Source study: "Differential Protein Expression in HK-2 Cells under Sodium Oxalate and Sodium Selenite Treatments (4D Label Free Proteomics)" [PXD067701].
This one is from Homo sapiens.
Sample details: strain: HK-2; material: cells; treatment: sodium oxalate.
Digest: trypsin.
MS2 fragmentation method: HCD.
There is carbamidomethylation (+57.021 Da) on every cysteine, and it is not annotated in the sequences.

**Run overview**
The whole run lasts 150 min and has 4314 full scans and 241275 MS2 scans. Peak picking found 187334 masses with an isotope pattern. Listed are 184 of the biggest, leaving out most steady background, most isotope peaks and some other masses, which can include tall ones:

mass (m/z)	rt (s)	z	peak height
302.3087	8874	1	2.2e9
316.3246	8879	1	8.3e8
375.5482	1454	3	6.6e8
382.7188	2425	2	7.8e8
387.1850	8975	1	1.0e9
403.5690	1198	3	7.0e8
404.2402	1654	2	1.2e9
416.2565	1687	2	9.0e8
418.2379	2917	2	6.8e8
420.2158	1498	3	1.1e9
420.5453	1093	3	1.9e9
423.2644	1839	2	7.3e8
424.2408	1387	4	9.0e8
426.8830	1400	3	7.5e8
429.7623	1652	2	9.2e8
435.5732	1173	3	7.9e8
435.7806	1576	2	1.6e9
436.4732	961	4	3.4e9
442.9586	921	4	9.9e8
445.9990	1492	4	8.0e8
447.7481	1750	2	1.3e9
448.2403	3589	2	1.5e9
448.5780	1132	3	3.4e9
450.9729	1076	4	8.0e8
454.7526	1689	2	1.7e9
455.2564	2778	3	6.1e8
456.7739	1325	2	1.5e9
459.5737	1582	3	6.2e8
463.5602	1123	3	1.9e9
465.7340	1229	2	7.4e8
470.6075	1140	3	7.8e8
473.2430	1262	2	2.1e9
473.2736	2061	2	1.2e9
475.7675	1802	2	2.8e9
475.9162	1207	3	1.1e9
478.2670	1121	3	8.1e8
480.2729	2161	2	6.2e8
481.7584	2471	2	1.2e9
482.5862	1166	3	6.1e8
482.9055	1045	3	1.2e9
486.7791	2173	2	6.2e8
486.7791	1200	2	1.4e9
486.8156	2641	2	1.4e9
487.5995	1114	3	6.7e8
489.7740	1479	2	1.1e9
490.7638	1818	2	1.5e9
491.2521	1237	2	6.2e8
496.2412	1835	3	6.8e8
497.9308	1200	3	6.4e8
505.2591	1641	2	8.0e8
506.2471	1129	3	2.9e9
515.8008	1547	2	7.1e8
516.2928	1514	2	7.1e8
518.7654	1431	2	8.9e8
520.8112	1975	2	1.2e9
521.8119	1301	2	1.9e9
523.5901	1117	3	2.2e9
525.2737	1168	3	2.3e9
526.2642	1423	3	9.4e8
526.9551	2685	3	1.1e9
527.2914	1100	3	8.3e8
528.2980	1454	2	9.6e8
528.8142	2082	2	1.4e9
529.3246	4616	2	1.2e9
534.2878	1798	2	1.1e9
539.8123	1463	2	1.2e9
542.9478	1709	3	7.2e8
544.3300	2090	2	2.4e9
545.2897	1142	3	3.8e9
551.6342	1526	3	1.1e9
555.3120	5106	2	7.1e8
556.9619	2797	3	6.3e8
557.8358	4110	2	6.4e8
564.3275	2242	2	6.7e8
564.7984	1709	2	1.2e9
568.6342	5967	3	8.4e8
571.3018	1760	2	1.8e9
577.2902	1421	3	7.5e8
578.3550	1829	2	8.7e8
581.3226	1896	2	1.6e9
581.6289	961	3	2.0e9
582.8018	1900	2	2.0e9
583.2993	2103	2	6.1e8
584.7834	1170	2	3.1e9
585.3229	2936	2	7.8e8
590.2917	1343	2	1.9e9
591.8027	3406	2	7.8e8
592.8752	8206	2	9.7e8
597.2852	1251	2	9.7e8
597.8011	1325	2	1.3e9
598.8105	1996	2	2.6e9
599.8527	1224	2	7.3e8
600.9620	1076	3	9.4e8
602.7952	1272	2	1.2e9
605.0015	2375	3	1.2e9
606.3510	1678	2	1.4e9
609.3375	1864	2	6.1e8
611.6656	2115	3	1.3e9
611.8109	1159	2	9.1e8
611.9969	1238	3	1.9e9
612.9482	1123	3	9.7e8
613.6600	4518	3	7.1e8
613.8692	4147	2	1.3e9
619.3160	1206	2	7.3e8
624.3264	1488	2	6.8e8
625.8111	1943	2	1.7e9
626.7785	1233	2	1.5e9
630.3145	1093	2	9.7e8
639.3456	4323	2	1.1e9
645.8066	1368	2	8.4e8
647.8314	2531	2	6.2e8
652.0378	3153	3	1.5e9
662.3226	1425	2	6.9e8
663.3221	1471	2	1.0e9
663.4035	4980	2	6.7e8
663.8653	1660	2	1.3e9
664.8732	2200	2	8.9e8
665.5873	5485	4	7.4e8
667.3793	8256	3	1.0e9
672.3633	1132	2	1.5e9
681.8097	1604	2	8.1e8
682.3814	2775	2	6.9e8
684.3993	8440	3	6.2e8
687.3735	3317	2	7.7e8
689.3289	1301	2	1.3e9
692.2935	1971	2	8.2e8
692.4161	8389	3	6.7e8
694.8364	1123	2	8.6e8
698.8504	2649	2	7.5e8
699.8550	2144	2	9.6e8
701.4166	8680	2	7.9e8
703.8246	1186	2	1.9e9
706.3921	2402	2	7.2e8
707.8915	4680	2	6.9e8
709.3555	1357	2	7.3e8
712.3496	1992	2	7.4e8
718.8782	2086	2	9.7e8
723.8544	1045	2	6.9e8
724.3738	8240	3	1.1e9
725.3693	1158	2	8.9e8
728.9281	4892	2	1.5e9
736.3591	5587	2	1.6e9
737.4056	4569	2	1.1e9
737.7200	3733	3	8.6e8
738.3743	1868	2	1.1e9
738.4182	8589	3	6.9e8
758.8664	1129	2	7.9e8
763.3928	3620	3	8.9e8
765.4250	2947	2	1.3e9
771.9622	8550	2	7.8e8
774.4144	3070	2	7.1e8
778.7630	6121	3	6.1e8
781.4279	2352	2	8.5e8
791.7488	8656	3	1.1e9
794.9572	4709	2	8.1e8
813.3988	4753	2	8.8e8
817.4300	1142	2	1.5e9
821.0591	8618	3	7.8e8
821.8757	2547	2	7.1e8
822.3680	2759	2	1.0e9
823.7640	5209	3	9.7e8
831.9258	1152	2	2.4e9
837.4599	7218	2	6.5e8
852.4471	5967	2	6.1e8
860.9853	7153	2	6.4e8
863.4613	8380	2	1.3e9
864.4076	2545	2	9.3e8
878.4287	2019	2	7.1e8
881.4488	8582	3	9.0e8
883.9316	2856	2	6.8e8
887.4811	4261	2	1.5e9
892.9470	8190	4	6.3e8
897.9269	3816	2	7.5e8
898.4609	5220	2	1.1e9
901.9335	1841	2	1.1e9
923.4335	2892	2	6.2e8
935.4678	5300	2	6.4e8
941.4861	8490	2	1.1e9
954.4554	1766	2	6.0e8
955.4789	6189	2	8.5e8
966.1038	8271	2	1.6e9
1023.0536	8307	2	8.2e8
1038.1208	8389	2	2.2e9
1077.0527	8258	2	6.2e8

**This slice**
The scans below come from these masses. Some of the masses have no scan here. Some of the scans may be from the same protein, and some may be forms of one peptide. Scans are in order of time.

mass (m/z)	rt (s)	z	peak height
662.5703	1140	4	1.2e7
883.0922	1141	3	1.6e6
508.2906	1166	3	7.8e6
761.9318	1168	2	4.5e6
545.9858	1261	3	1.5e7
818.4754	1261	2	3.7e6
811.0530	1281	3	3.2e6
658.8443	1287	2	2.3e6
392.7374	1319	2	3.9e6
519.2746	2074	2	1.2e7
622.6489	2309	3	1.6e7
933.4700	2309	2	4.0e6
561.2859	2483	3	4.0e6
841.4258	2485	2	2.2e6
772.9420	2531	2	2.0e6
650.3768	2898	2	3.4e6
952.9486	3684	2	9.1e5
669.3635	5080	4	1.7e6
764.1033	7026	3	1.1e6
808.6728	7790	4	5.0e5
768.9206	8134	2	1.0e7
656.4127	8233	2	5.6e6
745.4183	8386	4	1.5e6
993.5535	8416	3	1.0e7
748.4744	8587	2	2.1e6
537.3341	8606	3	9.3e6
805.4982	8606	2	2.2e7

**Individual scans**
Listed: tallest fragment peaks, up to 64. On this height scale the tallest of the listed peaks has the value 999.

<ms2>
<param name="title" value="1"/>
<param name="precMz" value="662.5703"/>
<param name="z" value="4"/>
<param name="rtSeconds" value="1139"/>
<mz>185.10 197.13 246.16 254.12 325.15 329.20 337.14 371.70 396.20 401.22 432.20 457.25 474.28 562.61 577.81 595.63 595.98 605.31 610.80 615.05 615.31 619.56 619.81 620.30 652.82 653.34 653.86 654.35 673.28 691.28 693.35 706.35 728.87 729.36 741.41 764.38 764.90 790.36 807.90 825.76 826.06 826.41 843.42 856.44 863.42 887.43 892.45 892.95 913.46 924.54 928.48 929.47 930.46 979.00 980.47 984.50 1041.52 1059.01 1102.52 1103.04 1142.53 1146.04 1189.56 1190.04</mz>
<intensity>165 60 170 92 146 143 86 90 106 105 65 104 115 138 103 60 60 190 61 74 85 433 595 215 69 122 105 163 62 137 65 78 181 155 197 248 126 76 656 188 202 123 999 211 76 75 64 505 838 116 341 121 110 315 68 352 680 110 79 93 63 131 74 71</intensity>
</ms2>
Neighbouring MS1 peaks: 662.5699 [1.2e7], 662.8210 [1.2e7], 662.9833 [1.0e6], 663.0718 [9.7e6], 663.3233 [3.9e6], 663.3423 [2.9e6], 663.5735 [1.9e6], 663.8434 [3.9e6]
Assignments:
* 246.16 = y2 +AR
* 474.28 = y4 +VE
* 605.31 = y5 +M
* 371.70 = y6++ +H
* 843.42 = y7 +T
* 930.46 = y8 +S
* 1142.53 = y10 +PD
* 693.35 = y12++ +SR
* 728.87 = y13++ +A
* 764.38 = y14++ +A
* 807.90 = y15++ +S
* 562.61 = y16+++ +A
* 892.95 = y17++ +V
* 595.63 = y17+++
* 928.48 = y18++ +A
* 979.00 = y19++ +T
* 1059.01 = y20++ +C
* 706.35 = y20+++
* 1102.52 = y21++ +S
* 1146.04 = y22++ +S
* 1189.56 = y23++ +S
* 691.28 = b7
* 457.25 = y4-NH3
* 826.41 = y7-NH3
Putative peptide: TAPSSSCTAVASAASRPDSTHMVEAR
Certainty: 0.99
Next best: none found

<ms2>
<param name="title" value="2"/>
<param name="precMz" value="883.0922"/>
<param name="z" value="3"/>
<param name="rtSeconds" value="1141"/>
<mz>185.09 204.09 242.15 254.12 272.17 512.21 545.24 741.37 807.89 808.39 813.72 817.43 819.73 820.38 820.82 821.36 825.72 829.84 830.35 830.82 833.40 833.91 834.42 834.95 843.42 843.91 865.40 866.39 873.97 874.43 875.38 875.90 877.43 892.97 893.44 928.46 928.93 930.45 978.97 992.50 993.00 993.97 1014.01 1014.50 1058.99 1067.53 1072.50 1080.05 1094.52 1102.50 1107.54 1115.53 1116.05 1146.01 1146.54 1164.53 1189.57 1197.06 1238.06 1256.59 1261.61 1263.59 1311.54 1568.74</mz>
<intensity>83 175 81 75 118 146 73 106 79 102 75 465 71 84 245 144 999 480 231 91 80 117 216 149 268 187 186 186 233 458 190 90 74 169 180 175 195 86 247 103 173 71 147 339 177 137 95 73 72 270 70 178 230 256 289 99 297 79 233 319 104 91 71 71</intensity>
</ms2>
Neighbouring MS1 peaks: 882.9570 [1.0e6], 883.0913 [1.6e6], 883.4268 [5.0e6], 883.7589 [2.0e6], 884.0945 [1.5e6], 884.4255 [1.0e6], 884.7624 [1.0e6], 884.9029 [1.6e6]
The same neutral mass as scan 1, at another charge and at about the same time. The peaks in common include scan 1's y7, y8, y15++, y18++, y20++, y21++, y22++ and y23++.
Assignments:
* 843.42 = y7
* 930.45 = y8 +S
* 807.89 = y15++
* 928.46 = y18++ +AVA
* 978.97 = y19++ +T
* 1058.99 = y20++ +C
* 1102.50 = y21++ +S
* 1146.01 = y22++ +S
* 1189.57 = y23++ +S
* 1238.06 = y24++ +P
* 825.72 = y24+++
* 242.15 = a3
* 808.39 = y15++ iso1
Putative peptide: TAPSSSCTAVASAASRPDSTHMVEAR
Certainty: 0.90
Next best: none found

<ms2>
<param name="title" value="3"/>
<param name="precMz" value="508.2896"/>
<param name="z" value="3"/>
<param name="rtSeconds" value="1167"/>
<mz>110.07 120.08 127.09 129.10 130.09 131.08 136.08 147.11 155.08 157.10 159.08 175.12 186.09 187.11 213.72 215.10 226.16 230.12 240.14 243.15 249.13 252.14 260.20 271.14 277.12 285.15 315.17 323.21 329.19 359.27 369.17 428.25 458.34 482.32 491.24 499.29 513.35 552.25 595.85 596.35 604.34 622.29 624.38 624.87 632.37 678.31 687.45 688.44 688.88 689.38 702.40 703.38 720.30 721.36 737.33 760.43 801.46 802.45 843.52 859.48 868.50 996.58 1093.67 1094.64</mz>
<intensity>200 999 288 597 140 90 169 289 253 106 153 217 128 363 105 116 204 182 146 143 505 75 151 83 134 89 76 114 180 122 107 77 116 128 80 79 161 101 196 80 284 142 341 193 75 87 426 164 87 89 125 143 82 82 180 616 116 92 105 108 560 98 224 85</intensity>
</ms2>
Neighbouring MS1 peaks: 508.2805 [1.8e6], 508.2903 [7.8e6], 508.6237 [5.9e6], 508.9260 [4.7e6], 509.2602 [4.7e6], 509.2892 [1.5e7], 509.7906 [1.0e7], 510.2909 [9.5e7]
Assignments:
* 147.11 = y1 +K
* 260.20 = y2 +L
* 359.27 = y3 +V
* 458.34 = y4 +V
* 687.45 = y6 +TQ
* 843.52 = y8 +GV
* 230.12 = b3 +ATG
* 552.25 = b6 +HGQ
* 737.33 = b8 +QG
* 369.17 = b8++
* 688.88 = b14++
* 129.10 = y1-H2O
* 130.09 = y1-NH3
* 155.08 = b2-H2O
* 720.30 = b8-NH3
* 110.07 = H immonium
* 689.38 = b14++ iso1
Putative peptide: ATGHGQQGVTQVVLK
Certainty: 0.99
Next best: none found

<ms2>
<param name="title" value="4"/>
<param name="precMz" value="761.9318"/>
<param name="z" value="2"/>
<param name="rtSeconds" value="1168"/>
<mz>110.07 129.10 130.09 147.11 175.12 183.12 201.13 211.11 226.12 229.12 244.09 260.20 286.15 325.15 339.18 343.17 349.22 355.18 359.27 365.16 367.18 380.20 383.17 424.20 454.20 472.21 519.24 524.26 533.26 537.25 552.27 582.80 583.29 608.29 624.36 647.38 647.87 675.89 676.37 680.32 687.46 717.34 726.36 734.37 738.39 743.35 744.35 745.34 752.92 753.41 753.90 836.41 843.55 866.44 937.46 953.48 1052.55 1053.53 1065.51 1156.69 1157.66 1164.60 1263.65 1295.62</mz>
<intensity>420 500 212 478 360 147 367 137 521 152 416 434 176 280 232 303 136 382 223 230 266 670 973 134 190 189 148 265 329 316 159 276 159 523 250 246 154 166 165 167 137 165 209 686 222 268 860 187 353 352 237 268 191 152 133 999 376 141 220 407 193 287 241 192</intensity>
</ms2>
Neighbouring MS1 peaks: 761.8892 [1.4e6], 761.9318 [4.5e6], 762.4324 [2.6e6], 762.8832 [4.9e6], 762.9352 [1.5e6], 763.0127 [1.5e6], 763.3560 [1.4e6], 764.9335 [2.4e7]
The same neutral mass as scan 3, at another charge and at about the same time. Recurring here: that scan's b6, y1, y2, y3 and y6.
Assignments:
* 147.11 = y1 +K
* 260.20 = y2 +L
* 359.27 = y3 +V
* 687.46 = y6 +TQV
* 843.55 = y8 +GV
* 1156.69 = y11 +GQQ
* 647.38 = y12++ +H
* 675.89 = y13++ +G
* 367.18 = b4
* 424.20 = b5 +G
* 552.27 = b6 +Q
* 680.32 = b7 +Q
* 836.41 = b9 +GV
* 937.46 = b10 +T
* 1065.51 = b11 +Q
* 533.26 = b11++
* 1164.60 = b12 +V
* 582.80 = b12++
* 1263.65 = b13 +V
* 129.10 = y1-H2O
* 130.09 = y1-NH3
* 524.26 = b11-H2O++
* 339.18 = a4
* 752.92 = precursor-H2O++
* 753.41 = precursor-NH3++
* 110.07 = H immonium
Putative peptide: ATGHGQQGVTQVVLK
Certainty: 0.99
Next best: none found

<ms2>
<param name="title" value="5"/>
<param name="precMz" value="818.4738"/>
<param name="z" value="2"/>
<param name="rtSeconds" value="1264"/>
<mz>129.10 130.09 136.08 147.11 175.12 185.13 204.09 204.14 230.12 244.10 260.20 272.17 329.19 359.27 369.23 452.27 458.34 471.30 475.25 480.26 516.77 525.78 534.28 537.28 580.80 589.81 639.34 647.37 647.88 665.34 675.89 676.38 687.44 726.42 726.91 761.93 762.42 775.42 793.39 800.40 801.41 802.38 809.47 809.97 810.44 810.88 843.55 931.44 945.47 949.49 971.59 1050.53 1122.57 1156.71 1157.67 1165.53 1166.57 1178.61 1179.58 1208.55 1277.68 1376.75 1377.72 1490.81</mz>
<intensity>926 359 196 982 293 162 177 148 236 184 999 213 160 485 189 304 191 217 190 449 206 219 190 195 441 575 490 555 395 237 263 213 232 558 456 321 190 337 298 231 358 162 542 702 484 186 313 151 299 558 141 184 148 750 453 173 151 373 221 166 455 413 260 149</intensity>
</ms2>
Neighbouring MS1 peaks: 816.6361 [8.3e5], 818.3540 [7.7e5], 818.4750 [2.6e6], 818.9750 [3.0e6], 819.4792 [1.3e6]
Against scan 4, the neutral mass is about 113.08 Da heavier. Recurring here: scan 4's y1, y2, y3, y8, y12++ and y13++. Moved by the same mass: scan 4's b4 to 480.26 (b5 here), b5 to 537.28 (b6 here), b6 to 665.34 (b7 here), b7 to 793.39 (b8 here), b9 to 949.49 (b10 here).
Assignments:
* 147.11 = y1 +K
* 260.20 = y2 +L
* 359.27 = y3 +V
* 458.34 = y4 +V
* 687.44 = y6 +TQ
* 843.55 = y8 +GV
* 971.59 = y9 +Q
* 647.37 = y12++ +HGQ
* 675.89 = y13++ +G
* 726.42 = y14++ +T
* 761.93 = y15++ +A
* 185.13 = b2 +IA
* 480.26 = b5 +TGH
* 537.28 = b6 +G
* 665.34 = b7 +Q
* 793.39 = b8 +Q
* 949.49 = b10 +GV
* 475.25 = b10++
* 1050.53 = b11 +T
* 525.78 = b11++
* 1178.61 = b12 +Q
* 589.81 = b12++
* 1277.68 = b13 +V
* 639.34 = b13++
* 1376.75 = b14 +V
* 129.10 = y1-H2O
* 130.09 = y1-NH3
* 516.77 = b11-H2O++
* 580.80 = b12-H2O++
* 809.47 = precursor-H2O++
* 809.97 = precursor-NH3++
* 230.12 = internal-TQ
* 329.19 = internal-VTQ
Putative peptide: IATGHGQQGVTQVVLK
Certainty: 0.99
Next best: none found

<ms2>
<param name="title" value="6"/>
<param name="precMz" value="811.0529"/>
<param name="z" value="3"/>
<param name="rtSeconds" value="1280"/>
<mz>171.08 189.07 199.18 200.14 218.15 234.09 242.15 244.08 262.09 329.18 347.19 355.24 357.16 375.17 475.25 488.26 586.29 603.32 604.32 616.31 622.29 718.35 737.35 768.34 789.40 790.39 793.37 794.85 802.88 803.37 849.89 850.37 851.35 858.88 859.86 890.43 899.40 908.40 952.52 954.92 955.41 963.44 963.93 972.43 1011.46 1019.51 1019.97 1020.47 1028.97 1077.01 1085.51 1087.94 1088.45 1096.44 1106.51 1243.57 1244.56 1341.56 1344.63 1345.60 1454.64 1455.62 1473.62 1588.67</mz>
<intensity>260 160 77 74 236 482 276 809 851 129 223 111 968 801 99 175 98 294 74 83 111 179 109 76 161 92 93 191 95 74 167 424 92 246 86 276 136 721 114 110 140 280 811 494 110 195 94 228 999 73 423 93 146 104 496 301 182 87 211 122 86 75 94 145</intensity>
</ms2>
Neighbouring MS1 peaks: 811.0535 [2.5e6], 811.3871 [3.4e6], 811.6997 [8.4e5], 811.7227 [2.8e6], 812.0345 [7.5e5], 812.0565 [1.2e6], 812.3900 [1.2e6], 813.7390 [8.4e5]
Assignments:
* 218.15 = y2 +AK
* 347.19 = y3 +E
* 475.25 = y4 +Q
* 603.32 = y5 +Q
* 718.35 = y6 +D
* 789.40 = y7 +A
* 890.43 = y8 +T
* 1106.51 = y10 +SE
* 1243.57 = y11 +H
* 622.29 = y11++
* 1344.63 = y12 +T
* 737.35 = y13++ +E
* 1588.67 = y14 +D
* 794.85 = y14++
* 858.88 = y15++ +Q
* 908.40 = y16++ +V
* 972.43 = y17++ +Q
* 1028.97 = y18++ +L
* 1085.51 = y19++ +I
* 262.09 = b2 +CT
* 375.17 = b3 +I
* 488.26 = b4 +L
* 616.31 = b5 +Q
* 200.14 = y2-H2O
* 329.18 = y3-H2O
* 586.29 = y5-NH3
* 1455.62 = y13-H2O
* 849.89 = y15-H2O++
* 850.37 = y15-NH3++
* 899.40 = y16-H2O++
* 963.44 = y17-H2O++
* 963.93 = y17-NH3++
* 1019.97 = y18-H2O++
* 1020.47 = y18-NH3++
* 1077.01 = y19-NH3++
* 244.08 = b2-H2O
* 357.16 = b3-H2O
* 234.09 = a2
* 242.15 = internal-LQ
* 355.24 = internal-ILQ
Putative peptide: CTILQVQDETHSETADQQEAK
Certainty: 0.99
Next best: none found

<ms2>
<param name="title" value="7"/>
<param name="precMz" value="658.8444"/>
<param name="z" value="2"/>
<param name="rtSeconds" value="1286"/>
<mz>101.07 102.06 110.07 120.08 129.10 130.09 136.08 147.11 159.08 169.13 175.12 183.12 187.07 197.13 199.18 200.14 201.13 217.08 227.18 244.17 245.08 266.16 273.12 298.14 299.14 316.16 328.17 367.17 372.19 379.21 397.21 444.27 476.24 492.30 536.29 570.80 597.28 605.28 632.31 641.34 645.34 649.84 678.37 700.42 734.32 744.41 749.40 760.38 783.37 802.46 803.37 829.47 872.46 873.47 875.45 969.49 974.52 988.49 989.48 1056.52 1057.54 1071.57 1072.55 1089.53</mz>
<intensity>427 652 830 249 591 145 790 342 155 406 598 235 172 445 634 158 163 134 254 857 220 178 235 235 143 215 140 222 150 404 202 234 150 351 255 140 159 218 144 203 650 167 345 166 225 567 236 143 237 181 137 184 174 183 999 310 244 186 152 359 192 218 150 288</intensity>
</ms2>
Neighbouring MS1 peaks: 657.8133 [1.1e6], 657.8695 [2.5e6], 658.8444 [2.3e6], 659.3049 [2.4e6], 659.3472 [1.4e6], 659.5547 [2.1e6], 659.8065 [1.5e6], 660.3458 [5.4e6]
Assignments:
* 175.12 = y1 +R
* 444.27 = y4 +PAT
* 645.34 = y6 +SN
* 744.41 = y7 +V
* 875.45 = y8 +M
* 974.52 = y9 +V
* 1071.57 = y10 +P
* 536.29 = y10++
* 159.08 = b2 +AS
* 570.80 = y11-H2O++
* 649.84 = precursor-H2O++
* 328.17 = internal-PVM
Putative peptide: ASSPVMVSNPATR
Certainty: 0.99
Next best: none found

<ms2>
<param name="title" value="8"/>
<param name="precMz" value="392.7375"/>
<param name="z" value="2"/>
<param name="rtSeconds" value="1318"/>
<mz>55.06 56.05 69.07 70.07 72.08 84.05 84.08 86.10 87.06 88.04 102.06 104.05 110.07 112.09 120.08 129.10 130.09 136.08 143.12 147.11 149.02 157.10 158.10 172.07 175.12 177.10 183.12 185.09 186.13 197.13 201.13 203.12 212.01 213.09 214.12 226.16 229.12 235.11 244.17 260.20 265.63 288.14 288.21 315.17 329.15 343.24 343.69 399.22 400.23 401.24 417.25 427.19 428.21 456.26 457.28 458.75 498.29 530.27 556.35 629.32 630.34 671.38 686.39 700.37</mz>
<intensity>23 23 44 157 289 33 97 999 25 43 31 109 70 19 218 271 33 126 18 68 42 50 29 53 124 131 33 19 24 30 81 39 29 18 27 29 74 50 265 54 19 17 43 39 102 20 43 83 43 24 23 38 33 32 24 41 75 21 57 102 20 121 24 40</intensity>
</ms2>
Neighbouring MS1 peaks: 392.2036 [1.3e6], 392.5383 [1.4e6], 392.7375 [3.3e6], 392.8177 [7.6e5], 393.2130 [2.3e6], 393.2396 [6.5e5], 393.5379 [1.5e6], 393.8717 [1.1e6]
Assignments:
* 147.11 = y1 +K
* 244.17 = y2 +P
* 343.24 = y3 +V
* 457.28 = y4 +N
* 556.35 = y5 +V
* 671.38 = y6 +D
* 229.12 = b2 +ID
* 129.10 = y1-H2O
* 130.09 = y1-NH3
* 201.13 = a2
* 186.13 = internal-VN-CO
* 197.13 = internal-VP
* 214.12 = internal-VN
* 329.15 = internal-DVN
* 70.07 = P immonium
* 72.08 = V immonium
* 84.08 = K-NH3 immonium
* 86.10 = L/I immonium
* 87.06 = N immonium
* 88.04 = D immonium
Putative peptide: IDVNVPK
Certainty: 0.99
Next best: none found

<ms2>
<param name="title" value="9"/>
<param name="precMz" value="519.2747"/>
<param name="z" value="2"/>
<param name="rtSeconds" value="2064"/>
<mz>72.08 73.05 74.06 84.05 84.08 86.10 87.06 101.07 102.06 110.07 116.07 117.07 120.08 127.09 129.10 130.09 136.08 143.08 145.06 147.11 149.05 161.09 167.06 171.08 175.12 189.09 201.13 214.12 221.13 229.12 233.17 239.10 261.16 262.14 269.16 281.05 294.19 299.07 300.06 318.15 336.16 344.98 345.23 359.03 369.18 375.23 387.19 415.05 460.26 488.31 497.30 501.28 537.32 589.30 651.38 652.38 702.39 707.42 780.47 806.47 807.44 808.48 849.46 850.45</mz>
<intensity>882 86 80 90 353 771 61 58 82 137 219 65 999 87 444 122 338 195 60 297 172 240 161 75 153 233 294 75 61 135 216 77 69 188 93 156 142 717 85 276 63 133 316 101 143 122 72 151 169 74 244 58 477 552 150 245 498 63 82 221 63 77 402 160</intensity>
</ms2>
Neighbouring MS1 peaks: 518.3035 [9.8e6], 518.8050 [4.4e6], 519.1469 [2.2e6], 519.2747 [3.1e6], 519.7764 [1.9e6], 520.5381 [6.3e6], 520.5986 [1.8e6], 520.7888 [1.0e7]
Assignments:
* 175.12 = y1 +R
* 345.23 = y3 +GI
* 460.26 = y4 +D
* 589.30 = y5 +E
* 702.39 = y6 +L
* 849.46 = y7 +F
* 189.09 = b2 +ST
* 336.16 = b3 +F
* 171.08 = b2-H2O
* 318.15 = b3-H2O
* 161.09 = a2
* 74.06 = T immonium
* 84.05 = E-H2O immonium
* 86.10 = L/I immonium
* 102.06 = E immonium
* 120.08 = F immonium
Putative peptide: STFLEDGIR
Certainty: 0.99
Next best: none found

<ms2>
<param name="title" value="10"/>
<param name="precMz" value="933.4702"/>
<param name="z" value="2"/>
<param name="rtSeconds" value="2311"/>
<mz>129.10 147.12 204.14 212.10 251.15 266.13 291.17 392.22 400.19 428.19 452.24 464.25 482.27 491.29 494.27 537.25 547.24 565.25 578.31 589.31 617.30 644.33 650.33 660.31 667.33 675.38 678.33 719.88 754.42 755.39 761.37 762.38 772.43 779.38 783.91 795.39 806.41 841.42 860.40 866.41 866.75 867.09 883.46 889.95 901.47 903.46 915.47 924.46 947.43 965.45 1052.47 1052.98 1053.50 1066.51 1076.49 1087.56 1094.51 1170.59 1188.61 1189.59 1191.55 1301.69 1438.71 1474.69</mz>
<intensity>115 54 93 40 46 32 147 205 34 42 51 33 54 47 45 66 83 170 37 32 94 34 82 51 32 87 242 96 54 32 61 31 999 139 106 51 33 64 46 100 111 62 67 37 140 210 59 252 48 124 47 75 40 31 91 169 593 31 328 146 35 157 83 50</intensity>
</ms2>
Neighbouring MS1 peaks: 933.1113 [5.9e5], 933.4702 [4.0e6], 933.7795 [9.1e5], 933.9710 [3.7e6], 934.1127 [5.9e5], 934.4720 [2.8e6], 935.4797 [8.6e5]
Assignments:
* 147.12 = y1 +K
* 204.14 = y2 +G
* 291.17 = y3 +S
* 392.22 = y4 +T
* 491.29 = y5 +V
* 578.31 = y6 +S
* 675.38 = y7 +P
* 772.43 = y8 +P
* 901.47 = y9 +E
* 1087.56 = y10 +W
* 1188.61 = y11 +T
* 1301.69 = y12 +L
* 719.88 = y13++ +H
* 755.39 = y14++ +A
* 783.91 = y15++ +G
* 841.42 = y16++ +D
* 889.95 = y17++ +P
* 428.19 = b5
* 565.25 = b6 +H
* 678.33 = b7 +L
* 779.38 = b8 +T
* 965.45 = b9 +W
* 1094.51 = b10 +E
* 1191.55 = b11 +P
* 860.40 = b17++
* 129.10 = y1-H2O
* 754.42 = y8-H2O
* 883.46 = y9-H2O
* 1170.59 = y11-H2O
* 547.24 = b6-H2O
* 660.31 = b7-H2O
* 761.37 = b8-H2O
* 947.43 = b9-H2O
* 1076.49 = b10-H2O
* 400.19 = a5
* 537.25 = a6
* 650.33 = a7
* 1066.51 = a10
* 924.46 = precursor-H2O++
* 251.15 = internal-HL
* 266.13 = internal-GAH
* 482.27 = internal-PPSVT
Putative peptide: SPDGAHLTWEPPSVTSGK
Certainty: 0.99
Next best: none found

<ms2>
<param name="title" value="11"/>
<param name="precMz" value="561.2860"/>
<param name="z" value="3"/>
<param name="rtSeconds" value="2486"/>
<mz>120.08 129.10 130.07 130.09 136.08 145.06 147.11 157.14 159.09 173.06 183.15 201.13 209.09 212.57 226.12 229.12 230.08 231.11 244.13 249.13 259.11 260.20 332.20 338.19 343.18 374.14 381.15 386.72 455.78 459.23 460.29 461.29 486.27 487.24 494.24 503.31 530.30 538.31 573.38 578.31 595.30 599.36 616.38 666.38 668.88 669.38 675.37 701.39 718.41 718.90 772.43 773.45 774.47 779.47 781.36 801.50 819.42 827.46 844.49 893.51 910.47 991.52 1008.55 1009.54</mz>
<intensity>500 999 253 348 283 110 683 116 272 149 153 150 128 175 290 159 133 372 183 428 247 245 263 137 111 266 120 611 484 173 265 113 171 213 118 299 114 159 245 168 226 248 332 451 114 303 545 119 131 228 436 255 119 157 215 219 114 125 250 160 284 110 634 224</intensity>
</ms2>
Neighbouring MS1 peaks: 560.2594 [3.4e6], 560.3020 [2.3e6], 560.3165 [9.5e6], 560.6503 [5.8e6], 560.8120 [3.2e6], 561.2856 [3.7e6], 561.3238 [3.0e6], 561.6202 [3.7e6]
Compared with scan 10, this peptide measures about 184.09 Da lighter. Shared peaks include scan 10's y1, y6, y7 and y8. Shifted by that mass: that scan's b6 to 381.15 (b4 here), b7 to 494.24 (b5 here), b8 to 595.30 (b6 here), b9 to 781.36 (b7 here).
Assignments:
* 147.11 = y1 +K
* 578.31 = y6
* 675.37 = y7 +P
* 338.19 = y7++
* 772.43 = y8 +P
* 386.72 = y8++
* 173.06 = b2 +DG
* 381.15 = b4 +AH
* 494.24 = b5 +L
* 595.30 = b6 +T
* 781.36 = b7 +W
* 129.10 = y1-H2O
* 130.09 = y1-NH3
* 145.06 = a2
* 159.09 = W immonium
Putative peptide: DGAHLTWEPPSVTSGK
Certainty: 0.99
Next best: none found

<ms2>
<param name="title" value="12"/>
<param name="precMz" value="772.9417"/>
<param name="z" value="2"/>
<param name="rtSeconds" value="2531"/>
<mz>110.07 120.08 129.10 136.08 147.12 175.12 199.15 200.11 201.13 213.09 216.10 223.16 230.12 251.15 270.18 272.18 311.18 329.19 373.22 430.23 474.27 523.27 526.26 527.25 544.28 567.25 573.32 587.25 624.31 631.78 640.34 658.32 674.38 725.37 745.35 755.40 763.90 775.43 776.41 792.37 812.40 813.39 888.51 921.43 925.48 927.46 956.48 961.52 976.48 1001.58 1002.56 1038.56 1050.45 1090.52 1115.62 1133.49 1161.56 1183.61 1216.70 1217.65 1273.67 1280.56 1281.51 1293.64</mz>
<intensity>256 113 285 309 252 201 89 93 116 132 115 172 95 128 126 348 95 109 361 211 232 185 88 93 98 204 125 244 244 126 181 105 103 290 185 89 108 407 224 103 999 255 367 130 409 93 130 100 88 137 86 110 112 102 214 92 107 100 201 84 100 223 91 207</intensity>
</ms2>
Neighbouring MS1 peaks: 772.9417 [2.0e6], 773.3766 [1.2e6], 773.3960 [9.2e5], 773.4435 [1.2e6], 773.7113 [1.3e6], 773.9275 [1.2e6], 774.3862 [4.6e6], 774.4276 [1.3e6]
Assignments:
* 147.12 = y1 +K
* 373.22 = y3 +PE
* 474.27 = y4 +T
* 573.32 = y5 +V
* 674.38 = y6 +T
* 775.43 = y7 +T
* 888.51 = y8 +I
* 1115.62 = y10 +NL
* 1216.70 = y11 +T
* 201.13 = b2 +IS
* 329.19 = b3 +Q
* 430.23 = b4 +T
* 544.28 = b5 +N
* 129.10 = y1-H2O
* 311.18 = b3-H2O
* 526.26 = b5-H2O
* 527.25 = b5-NH3
* 640.34 = b6-NH3
Putative peptide: ISQTNLITTVTPEK
Certainty: 0.99
Next best: none found

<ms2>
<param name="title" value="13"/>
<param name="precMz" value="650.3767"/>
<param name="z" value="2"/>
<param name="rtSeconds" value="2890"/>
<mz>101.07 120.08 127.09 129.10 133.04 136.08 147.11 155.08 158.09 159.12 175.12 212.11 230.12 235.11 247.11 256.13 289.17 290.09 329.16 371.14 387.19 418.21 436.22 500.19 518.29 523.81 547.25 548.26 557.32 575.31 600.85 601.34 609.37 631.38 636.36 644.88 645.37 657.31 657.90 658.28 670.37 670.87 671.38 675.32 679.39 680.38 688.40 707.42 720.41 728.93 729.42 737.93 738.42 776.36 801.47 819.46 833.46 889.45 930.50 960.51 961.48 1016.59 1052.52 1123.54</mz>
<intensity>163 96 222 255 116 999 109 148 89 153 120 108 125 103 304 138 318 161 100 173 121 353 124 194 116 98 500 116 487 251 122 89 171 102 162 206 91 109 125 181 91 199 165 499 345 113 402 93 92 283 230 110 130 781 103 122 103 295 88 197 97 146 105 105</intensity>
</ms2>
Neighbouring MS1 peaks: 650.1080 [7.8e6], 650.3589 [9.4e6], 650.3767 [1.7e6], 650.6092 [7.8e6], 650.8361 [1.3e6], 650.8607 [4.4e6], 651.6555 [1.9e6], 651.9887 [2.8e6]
Assignments:
* 147.11 = y1 +K
* 518.29 = y5
* 631.38 = y6 +I
* 1016.59 = y11
* 557.32 = y12++ +P
* 129.10 = y1-H2O
Putative peptide: SVPGGSALISNLGK
Certainty: 0.80
Next best: none found

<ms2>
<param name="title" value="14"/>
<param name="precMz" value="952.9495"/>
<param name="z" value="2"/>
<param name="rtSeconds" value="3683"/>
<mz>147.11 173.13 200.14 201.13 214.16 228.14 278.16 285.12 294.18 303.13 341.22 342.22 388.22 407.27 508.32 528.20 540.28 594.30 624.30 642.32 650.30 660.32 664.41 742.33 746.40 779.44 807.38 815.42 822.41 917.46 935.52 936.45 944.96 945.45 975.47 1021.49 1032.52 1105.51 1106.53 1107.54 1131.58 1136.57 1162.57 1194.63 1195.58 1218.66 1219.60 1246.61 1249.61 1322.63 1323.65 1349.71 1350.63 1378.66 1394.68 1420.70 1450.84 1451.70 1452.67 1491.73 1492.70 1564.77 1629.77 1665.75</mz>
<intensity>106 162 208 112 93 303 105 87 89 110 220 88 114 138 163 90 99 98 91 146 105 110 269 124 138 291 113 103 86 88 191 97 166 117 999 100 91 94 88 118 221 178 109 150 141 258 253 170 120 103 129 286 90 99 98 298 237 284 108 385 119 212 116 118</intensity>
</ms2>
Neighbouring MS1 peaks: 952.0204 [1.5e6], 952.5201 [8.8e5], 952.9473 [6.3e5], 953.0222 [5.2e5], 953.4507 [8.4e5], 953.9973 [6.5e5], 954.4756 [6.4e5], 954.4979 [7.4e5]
Assignments:
* 147.11 = y1 +K
* 650.30 = y6
* 975.47 = y9 +PLD
* 201.13 = b2 +SL
* 528.20 = b5-H2O
* 173.13 = a2
Putative peptide: SLDDDLDGVPLDATEDSK
Certainty: 0.60
Next best: none found

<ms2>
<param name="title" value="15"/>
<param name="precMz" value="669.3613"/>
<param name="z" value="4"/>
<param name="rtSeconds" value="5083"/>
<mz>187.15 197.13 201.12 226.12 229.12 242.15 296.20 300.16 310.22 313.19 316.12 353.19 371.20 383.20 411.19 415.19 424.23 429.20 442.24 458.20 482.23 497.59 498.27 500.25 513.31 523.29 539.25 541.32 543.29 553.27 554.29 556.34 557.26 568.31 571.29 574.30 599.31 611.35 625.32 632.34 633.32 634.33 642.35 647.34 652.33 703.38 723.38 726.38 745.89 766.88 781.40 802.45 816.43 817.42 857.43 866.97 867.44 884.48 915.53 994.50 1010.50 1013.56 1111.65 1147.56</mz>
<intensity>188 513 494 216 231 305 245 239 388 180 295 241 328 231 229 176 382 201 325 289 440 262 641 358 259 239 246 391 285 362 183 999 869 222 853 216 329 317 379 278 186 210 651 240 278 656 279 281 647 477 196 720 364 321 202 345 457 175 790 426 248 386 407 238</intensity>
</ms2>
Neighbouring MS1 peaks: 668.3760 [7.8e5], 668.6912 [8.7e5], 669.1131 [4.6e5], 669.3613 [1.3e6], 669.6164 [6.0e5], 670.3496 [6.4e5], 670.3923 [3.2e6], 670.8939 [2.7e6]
Assignments:
* 498.27 = y4
* 611.35 = y5 +L
* 726.38 = y6 +D
* 857.43 = y7 +M
* 429.20 = y7++
* 994.50 = y8 +H
* 554.29 = y9++ +I
* 633.32 = y11++ +SA
* 745.89 = y13++ +PQ
* 497.59 = y13+++
* 781.40 = y14++ +A
* 201.12 = b2 +LS
* 1013.56 = b9
* 383.20 = y3-H2O
* 296.20 = b3-H2O
* 632.34 = b12-NH3++
* 634.33 = internal-PQSAIH
Putative peptide: LSLVLDKDEVAPQSAIHMDLPPER picked at isotope +1
Certainty: 0.85
Next best: none found

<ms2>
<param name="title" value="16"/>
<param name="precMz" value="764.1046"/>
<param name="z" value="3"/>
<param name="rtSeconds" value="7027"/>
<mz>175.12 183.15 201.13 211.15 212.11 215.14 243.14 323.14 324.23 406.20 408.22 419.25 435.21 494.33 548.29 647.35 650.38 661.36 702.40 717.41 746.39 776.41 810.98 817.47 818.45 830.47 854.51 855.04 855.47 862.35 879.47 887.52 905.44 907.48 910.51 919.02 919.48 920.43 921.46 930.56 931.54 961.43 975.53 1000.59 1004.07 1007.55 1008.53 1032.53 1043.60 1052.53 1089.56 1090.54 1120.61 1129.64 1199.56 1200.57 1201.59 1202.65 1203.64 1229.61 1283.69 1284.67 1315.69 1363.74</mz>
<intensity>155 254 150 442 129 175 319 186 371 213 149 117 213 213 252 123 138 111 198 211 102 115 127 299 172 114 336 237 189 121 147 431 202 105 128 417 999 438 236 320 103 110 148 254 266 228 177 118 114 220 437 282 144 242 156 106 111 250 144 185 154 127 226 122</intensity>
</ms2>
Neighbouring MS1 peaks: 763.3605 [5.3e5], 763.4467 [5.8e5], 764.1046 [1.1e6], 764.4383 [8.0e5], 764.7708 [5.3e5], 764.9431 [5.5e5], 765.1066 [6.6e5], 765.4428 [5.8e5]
Assignments:
* 435.21 = y3 +CQK
* 548.29 = y4 +I
* 647.35 = y5 +V
* 817.47 = y7 +GL
* 930.56 = y8 +L
* 810.98 = y14++
* 854.51 = y15++ +S
* 919.02 = y16++ +E
* 1004.07 = y18++ +GL
* 910.51 = y16-NH3++
* 1043.60 = y19-H2O++
* 323.14 = b4-H2O
* 905.44 = b9-H2O
* 1229.61 = b12-H2O
* 212.11 = internal-GPG
Putative peptide: EGPGLESPRPNIILGLVICQK
Certainty: 0.90
Next best: none found

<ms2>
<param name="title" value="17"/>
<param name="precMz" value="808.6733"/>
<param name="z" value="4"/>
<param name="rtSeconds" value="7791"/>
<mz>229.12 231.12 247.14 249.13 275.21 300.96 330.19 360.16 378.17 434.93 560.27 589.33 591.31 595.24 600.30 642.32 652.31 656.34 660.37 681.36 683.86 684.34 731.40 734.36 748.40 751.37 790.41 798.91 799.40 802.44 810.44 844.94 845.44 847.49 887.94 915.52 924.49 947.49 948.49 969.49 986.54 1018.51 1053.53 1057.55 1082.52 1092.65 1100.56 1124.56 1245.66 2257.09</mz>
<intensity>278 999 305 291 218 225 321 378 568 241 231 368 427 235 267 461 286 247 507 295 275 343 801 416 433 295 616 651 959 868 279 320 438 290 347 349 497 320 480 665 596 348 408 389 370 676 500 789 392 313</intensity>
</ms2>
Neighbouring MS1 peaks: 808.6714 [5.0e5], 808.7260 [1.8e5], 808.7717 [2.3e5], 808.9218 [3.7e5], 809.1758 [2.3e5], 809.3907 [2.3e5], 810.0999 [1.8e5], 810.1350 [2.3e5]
Assignments:
* 589.33 = y6
* 660.37 = y7 +A
* 731.40 = y8 +A
* 802.44 = y9 +A
* 915.52 = y10 +L
* 1245.66 = y14
* 844.94 = y18++
* 231.12 = b2 +MV
* 330.19 = b3 +V
* 656.34 = b6 +PTQ
* 1100.56 = b11
* 1057.55 = y23-H2O++
* 1082.52 = b11-H2O
* 845.44 = y18++ iso1
Putative peptide: MVVPTQSAQGTVIGSSPQMSGMAALAAAAAATQK
Certainty: 0.90
Next best: none found

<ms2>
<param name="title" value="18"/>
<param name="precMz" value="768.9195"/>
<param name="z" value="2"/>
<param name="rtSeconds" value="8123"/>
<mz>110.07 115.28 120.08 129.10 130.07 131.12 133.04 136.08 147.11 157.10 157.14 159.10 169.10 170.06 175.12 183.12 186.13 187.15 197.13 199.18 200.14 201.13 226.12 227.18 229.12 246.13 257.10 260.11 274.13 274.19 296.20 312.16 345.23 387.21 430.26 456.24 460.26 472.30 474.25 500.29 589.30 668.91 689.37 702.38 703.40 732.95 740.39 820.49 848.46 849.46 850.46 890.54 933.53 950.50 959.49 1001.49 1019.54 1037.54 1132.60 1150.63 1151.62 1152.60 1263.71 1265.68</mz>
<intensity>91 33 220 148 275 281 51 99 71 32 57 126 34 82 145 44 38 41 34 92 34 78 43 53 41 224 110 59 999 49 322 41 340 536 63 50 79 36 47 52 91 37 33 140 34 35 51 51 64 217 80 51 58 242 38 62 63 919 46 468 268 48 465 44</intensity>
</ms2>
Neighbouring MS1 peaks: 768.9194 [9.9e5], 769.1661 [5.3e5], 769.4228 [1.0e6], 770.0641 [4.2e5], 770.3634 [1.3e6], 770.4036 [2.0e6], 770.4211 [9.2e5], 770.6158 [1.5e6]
Relative to scan 9, this peptide measures about 499.29 Da heavier. Recurring here: that scan's y1, y3, y4, y5, y6 and y7.
Assignments:
* 175.12 = y1 +R
* 345.23 = y3 +GI
* 460.26 = y4 +D
* 589.30 = y5 +E
* 702.38 = y6 +L
* 849.46 = y7 +F
* 950.50 = y8 +T
* 1037.54 = y9 +S
* 1150.63 = y10 +I
* 1263.71 = y11 +L
* 274.13 = b2 +LC
* 387.21 = b3 +L
* 500.29 = b4 +I
* 1019.54 = y9-H2O
* 1132.60 = y10-H2O
* 246.13 = a2
* 472.30 = a4
* 183.12 = internal-IS-H2O
* 199.18 = internal-LI-CO
* 201.13 = internal-IS
* 227.18 = internal-LI
* 474.25 = internal-CLIS
* 120.08 = F immonium
* 133.04 = C(cam) immonium
Putative peptide: LCLISTFLEDGIR
Certainty: 0.99
Next best: none found

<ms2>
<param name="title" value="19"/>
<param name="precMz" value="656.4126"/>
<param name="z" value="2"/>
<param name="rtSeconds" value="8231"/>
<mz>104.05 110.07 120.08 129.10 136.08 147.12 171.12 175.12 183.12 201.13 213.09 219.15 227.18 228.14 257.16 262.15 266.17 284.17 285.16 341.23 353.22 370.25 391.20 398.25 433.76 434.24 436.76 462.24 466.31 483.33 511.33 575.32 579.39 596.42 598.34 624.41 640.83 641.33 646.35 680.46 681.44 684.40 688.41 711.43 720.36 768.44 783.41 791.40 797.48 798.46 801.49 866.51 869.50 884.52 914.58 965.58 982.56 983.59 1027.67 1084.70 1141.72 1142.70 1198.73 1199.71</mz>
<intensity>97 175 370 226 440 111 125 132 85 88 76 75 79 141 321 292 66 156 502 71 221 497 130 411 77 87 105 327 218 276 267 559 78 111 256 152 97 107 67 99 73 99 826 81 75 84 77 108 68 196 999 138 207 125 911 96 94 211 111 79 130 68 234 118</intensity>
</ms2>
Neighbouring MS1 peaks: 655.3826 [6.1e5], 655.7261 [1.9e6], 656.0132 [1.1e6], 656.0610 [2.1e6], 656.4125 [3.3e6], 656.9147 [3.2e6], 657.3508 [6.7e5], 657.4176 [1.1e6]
Assignments:
* 175.12 = y1 +R
* 262.15 = y2 +S
* 391.20 = y3 +E
* 462.24 = y4 +A
* 575.32 = y5 +L
* 688.41 = y6 +L
* 801.49 = y7 +L
* 914.58 = y8 +L
* 1027.67 = y9 +L
* 1084.70 = y10 +G
* 1198.73 = y12 +GG
* 171.12 = b2 +LG
* 228.14 = b3 +G
* 285.16 = b4 +G
* 398.25 = b5 +L
* 511.33 = b6 +L
* 624.41 = b7 +L
* 257.16 = a4
* 370.25 = a5
* 483.33 = a6
* 596.42 = a7
* 227.18 = internal-LL
Putative peptide: LGGGLLLLLAESR
Certainty: 0.99
Next best: none found

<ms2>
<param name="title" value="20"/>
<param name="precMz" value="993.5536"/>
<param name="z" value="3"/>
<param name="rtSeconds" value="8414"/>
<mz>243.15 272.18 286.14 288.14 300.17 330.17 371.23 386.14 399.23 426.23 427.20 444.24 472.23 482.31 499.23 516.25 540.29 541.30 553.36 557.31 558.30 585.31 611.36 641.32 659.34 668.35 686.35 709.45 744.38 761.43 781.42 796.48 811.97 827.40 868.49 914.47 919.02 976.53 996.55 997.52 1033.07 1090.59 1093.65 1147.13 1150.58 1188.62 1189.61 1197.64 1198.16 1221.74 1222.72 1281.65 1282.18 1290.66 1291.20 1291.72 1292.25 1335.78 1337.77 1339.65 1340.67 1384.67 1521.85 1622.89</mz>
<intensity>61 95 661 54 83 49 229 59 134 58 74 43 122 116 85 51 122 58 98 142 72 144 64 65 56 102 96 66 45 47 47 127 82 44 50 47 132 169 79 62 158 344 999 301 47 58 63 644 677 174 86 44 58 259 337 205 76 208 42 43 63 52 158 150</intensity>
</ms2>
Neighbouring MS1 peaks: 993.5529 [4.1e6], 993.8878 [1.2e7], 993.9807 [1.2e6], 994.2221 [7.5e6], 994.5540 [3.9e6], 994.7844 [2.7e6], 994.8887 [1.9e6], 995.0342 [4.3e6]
Assignments:
* 272.18 = y2 +PR
* 482.31 = y4 +PL
* 796.48 = y8
* 1093.65 = y11 +PSL
* 1221.74 = y12 +K
* 611.36 = y12++
* 1335.78 = y13 +N
* 1521.85 = y14 +W
* 761.43 = y14++
* 1622.89 = y15 +T
* 811.97 = y15++
* 868.49 = y16++ +L
* 919.02 = y17++ +T
* 976.53 = y18++ +D
* 1033.07 = y19++ +I
* 1090.59 = y20++ +D
* 1147.13 = y21++ +L
* 1197.64 = y22++ +T
* 286.14 = b3 +LGD
* 399.23 = b4 +L
* 585.31 = b5 +W
* 686.35 = b6 +T
* 914.47 = b8 +LD
* 1282.18 = y23-NH3++
* 668.35 = b6-H2O
* 781.42 = b7-H2O
* 557.31 = a5
* 288.14 = internal-WT
* 300.17 = internal-LW
* 541.30 = internal-PSLSGV
Putative peptide: LGDLWTLDIDTLTWNKPSLSGVAPLPR
Certainty: 0.99
Next best: none found

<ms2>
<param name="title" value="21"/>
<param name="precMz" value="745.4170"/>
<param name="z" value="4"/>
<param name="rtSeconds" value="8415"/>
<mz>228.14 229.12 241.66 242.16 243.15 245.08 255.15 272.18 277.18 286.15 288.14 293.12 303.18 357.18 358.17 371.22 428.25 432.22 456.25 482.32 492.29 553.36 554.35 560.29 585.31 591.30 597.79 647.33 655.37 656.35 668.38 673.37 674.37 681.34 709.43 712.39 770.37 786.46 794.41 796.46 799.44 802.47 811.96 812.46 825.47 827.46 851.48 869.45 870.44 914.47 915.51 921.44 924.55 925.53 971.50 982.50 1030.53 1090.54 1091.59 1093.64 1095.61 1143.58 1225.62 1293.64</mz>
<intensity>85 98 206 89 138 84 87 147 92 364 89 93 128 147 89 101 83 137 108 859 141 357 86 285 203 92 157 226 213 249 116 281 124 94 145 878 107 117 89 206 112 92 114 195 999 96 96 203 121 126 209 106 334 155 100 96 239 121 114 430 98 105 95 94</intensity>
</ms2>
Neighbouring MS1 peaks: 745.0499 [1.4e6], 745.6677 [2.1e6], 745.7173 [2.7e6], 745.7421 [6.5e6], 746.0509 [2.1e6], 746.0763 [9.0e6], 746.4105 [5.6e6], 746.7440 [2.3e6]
Same neutral mass as scan 20, in a different charge state and at about the same time. Recurring here: scan 20's b3, b5, b8, y2, y4, y11 and y15++.
Assignments:
* 272.18 = y2 +PR
* 482.32 = y4 +PL
* 241.66 = y4++
* 553.36 = y5 +A
* 277.18 = y5++
* 709.43 = y7 +GV
* 796.46 = y8 +S
* 1093.64 = y11 +PSL
* 811.96 = y15++
* 286.15 = b3 +LGD
* 585.31 = b5 +LW
* 799.44 = b7 +TL
* 914.47 = b8 +D
* 255.15 = y2-NH3
* 1225.62 = b11-H2O
* 228.14 = internal-GVA
* 812.46 = y15++ iso1
Putative peptide: LGDLWTLDIDTLTWNKPSLSGVAPLPR
Certainty: 0.90
Next best: none found

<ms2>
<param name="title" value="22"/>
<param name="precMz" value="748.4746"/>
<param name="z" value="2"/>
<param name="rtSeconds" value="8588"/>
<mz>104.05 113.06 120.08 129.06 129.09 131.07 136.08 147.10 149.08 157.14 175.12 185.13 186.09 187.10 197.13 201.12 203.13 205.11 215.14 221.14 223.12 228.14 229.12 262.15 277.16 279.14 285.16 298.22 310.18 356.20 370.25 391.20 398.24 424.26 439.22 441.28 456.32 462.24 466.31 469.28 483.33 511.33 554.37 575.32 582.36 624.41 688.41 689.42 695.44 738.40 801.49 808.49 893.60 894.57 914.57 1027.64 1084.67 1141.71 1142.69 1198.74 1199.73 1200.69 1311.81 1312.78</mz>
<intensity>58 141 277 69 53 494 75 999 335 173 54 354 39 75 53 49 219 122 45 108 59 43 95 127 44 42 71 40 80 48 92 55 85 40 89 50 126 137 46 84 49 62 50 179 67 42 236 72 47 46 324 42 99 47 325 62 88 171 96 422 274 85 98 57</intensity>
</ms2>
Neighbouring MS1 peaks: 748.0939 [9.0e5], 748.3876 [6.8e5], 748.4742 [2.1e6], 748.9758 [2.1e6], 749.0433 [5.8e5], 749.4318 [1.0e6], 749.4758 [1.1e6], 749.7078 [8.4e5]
Against scan 19, this peptide measures about 184.12 Da heavier. Shared peaks include that scan's y3, y4, y5, y6, y7, y8, y10 and y12. Shifted by that mass: that scan's b4 to 469.28 (b6 here), b5 to 582.36 (b7 here), b6 to 695.44 (b8 here).
Assignments:
* 175.12 = y1 +R
* 262.15 = y2 +S
* 391.20 = y3 +E
* 462.24 = y4 +A
* 575.32 = y5 +L
* 688.41 = y6 +L
* 801.49 = y7 +L
* 914.57 = y8 +L
* 1027.64 = y9 +L
* 1084.67 = y10 +G
* 1141.71 = y11 +G
* 1198.74 = y12 +G
* 1311.81 = y13 +L
* 185.13 = b2 +LA
* 298.22 = b3 +L
* 469.28 = b6 +GGG
* 582.36 = b7 +L
* 695.44 = b8 +L
* 157.14 = a2
* 228.14 = internal-LGG
* 285.16 = internal-LGGG
Putative peptide: LALGGGLLLLLAESR
Certainty: 0.99
Next best: none found

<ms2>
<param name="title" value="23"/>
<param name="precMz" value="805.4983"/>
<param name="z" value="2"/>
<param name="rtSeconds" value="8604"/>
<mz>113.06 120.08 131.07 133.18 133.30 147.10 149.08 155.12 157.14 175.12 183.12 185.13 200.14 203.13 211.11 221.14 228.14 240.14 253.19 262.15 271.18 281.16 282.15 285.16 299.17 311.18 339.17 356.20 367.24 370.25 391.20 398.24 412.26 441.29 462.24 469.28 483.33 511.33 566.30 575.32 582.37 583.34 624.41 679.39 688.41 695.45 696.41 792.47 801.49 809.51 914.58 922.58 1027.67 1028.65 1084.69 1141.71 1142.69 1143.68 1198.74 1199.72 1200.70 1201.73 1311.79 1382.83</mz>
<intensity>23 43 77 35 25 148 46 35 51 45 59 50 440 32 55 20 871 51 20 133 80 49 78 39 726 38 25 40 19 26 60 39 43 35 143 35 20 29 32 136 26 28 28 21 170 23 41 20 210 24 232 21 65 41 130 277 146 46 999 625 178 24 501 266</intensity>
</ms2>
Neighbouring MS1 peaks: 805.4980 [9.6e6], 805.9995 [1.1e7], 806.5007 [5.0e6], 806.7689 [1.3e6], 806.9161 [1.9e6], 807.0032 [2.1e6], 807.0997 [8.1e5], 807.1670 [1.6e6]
Relative to scan 22, this peptide measures about 114.05 Da heavier. The peaks in common include that scan's y5, y6, y7, y8, y9, y10, y11 and y12. Moved by the same mass: that scan's b2 to 299.17 (b3 here), b3 to 412.26 (b4 here), b7 to 696.41 (b8 here).
Assignments:
* 175.12 = y1 +R
* 262.15 = y2 +S
* 391.20 = y3 +E
* 462.24 = y4 +A
* 575.32 = y5 +L
* 688.41 = y6 +L
* 801.49 = y7 +L
* 914.58 = y8 +L
* 1027.67 = y9 +L
* 1084.69 = y10 +G
* 1141.71 = y11 +G
* 1198.74 = y12 +G
* 228.14 = b2 +NL
* 299.17 = b3 +A
* 412.26 = b4 +L
* 469.28 = b5 +G
* 696.41 = b8 +GGL
* 922.58 = b10 +LL
* 211.11 = b2-NH3
* 281.16 = b3-H2O
* 282.15 = b3-NH3
* 566.30 = b7-NH3
* 679.39 = b8-NH3
* 792.47 = b9-NH3
* 200.14 = a2
* 271.18 = a3
* 441.29 = a5
* 157.14 = internal-LA-CO
* 185.13 = internal-LA
* 285.16 = internal-LGGG
Putative peptide: NLALGGGLLLLLAESR
Certainty: 0.99
Next best: none found

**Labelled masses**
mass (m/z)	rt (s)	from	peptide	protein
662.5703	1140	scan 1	TAPSSSCTAVASAASRPDSTHMVEAR	DIDO1
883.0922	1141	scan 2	TAPSSSCTAVASAASRPDSTHMVEAR	DIDO1
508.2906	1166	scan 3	ATGHGQQGVTQVVLK	HCFC1
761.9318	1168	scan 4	ATGHGQQGVTQVVLK	HCFC1
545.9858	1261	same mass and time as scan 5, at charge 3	IATGHGQQGVTQVVLK	HCFC1
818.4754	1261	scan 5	IATGHGQQGVTQVVLK	HCFC1
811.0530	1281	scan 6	CTILQVQDETHSETADQQEAK	DIDO1
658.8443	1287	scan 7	ASSPVMVSNPATR	HCFC1
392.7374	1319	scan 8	IDVNVPK	AHNAK2
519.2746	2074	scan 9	STFLEDGIR	SURF4
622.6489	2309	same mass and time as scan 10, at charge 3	SPDGAHLTWEPPSVTSGK	HCFC1
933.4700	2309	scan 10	SPDGAHLTWEPPSVTSGK	HCFC1
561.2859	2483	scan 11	DGAHLTWEPPSVTSGK	HCFC1
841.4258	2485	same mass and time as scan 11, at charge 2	DGAHLTWEPPSVTSGK	HCFC1
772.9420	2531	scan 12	ISQTNLITTVTPEK	EPB41L3
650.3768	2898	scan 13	SVPGGSALISNLGK (uncertain)	HCFC1, if the peptide is right
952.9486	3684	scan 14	SLDDDLDGVPLDATEDSK (uncertain)	U2SURP, if the peptide is right
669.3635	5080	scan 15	LSLVLDKDEVAPQSAIHMDLPPER picked at isotope +1	AHNAK2
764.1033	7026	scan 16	EGPGLESPRPNIILGLVICQK	DIDO1
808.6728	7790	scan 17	MVVPTQSAQGTVIGSSPQMSGMAALAAAAAATQK	HCFC1
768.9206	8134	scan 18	LCLISTFLEDGIR	SURF4
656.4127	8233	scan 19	LGGGLLLLLAESR	SURF4
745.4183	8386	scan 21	LGDLWTLDIDTLTWNKPSLSGVAPLPR	HCFC1
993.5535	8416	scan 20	LGDLWTLDIDTLTWNKPSLSGVAPLPR	HCFC1
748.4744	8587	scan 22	LALGGGLLLLLAESR	SURF4
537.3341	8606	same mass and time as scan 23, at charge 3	NLALGGGLLLLLAESR	SURF4
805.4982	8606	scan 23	NLALGGGLLLLLAESR	SURF4

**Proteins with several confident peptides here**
- Scans 1, 2, 6 and 16: 3 peptides of Death-inducer obliterator 1 (DIDO1, Q9BTC0). These scans cover residues 319-339, 970-995 and 1178-1198 of its 2240 residues.
- Scans 3, 4, 5, 7, 10, 11, 17, 20 and 21: 7 peptides of Host cell factor 1 (HCFC1, P51610). These scans cover residues 229-255, 525-558, 596-608, 821-836 and 1902-1919 of its 2035 residues. Scan 13 may belong here too.
- Scans 8 and 15: 2 peptides of Protein AHNAK2 (AHNAK2, Q8IVF2). These scans cover residues 4401-4407 and 4986-5009 of its 5795 residues.
- Scans 9, 18, 19, 22 and 23: 5 peptides of Surfeit locus protein 4 (SURF4, O15260). These scans cover residues 31-43 and 120-135 of its 269 residues.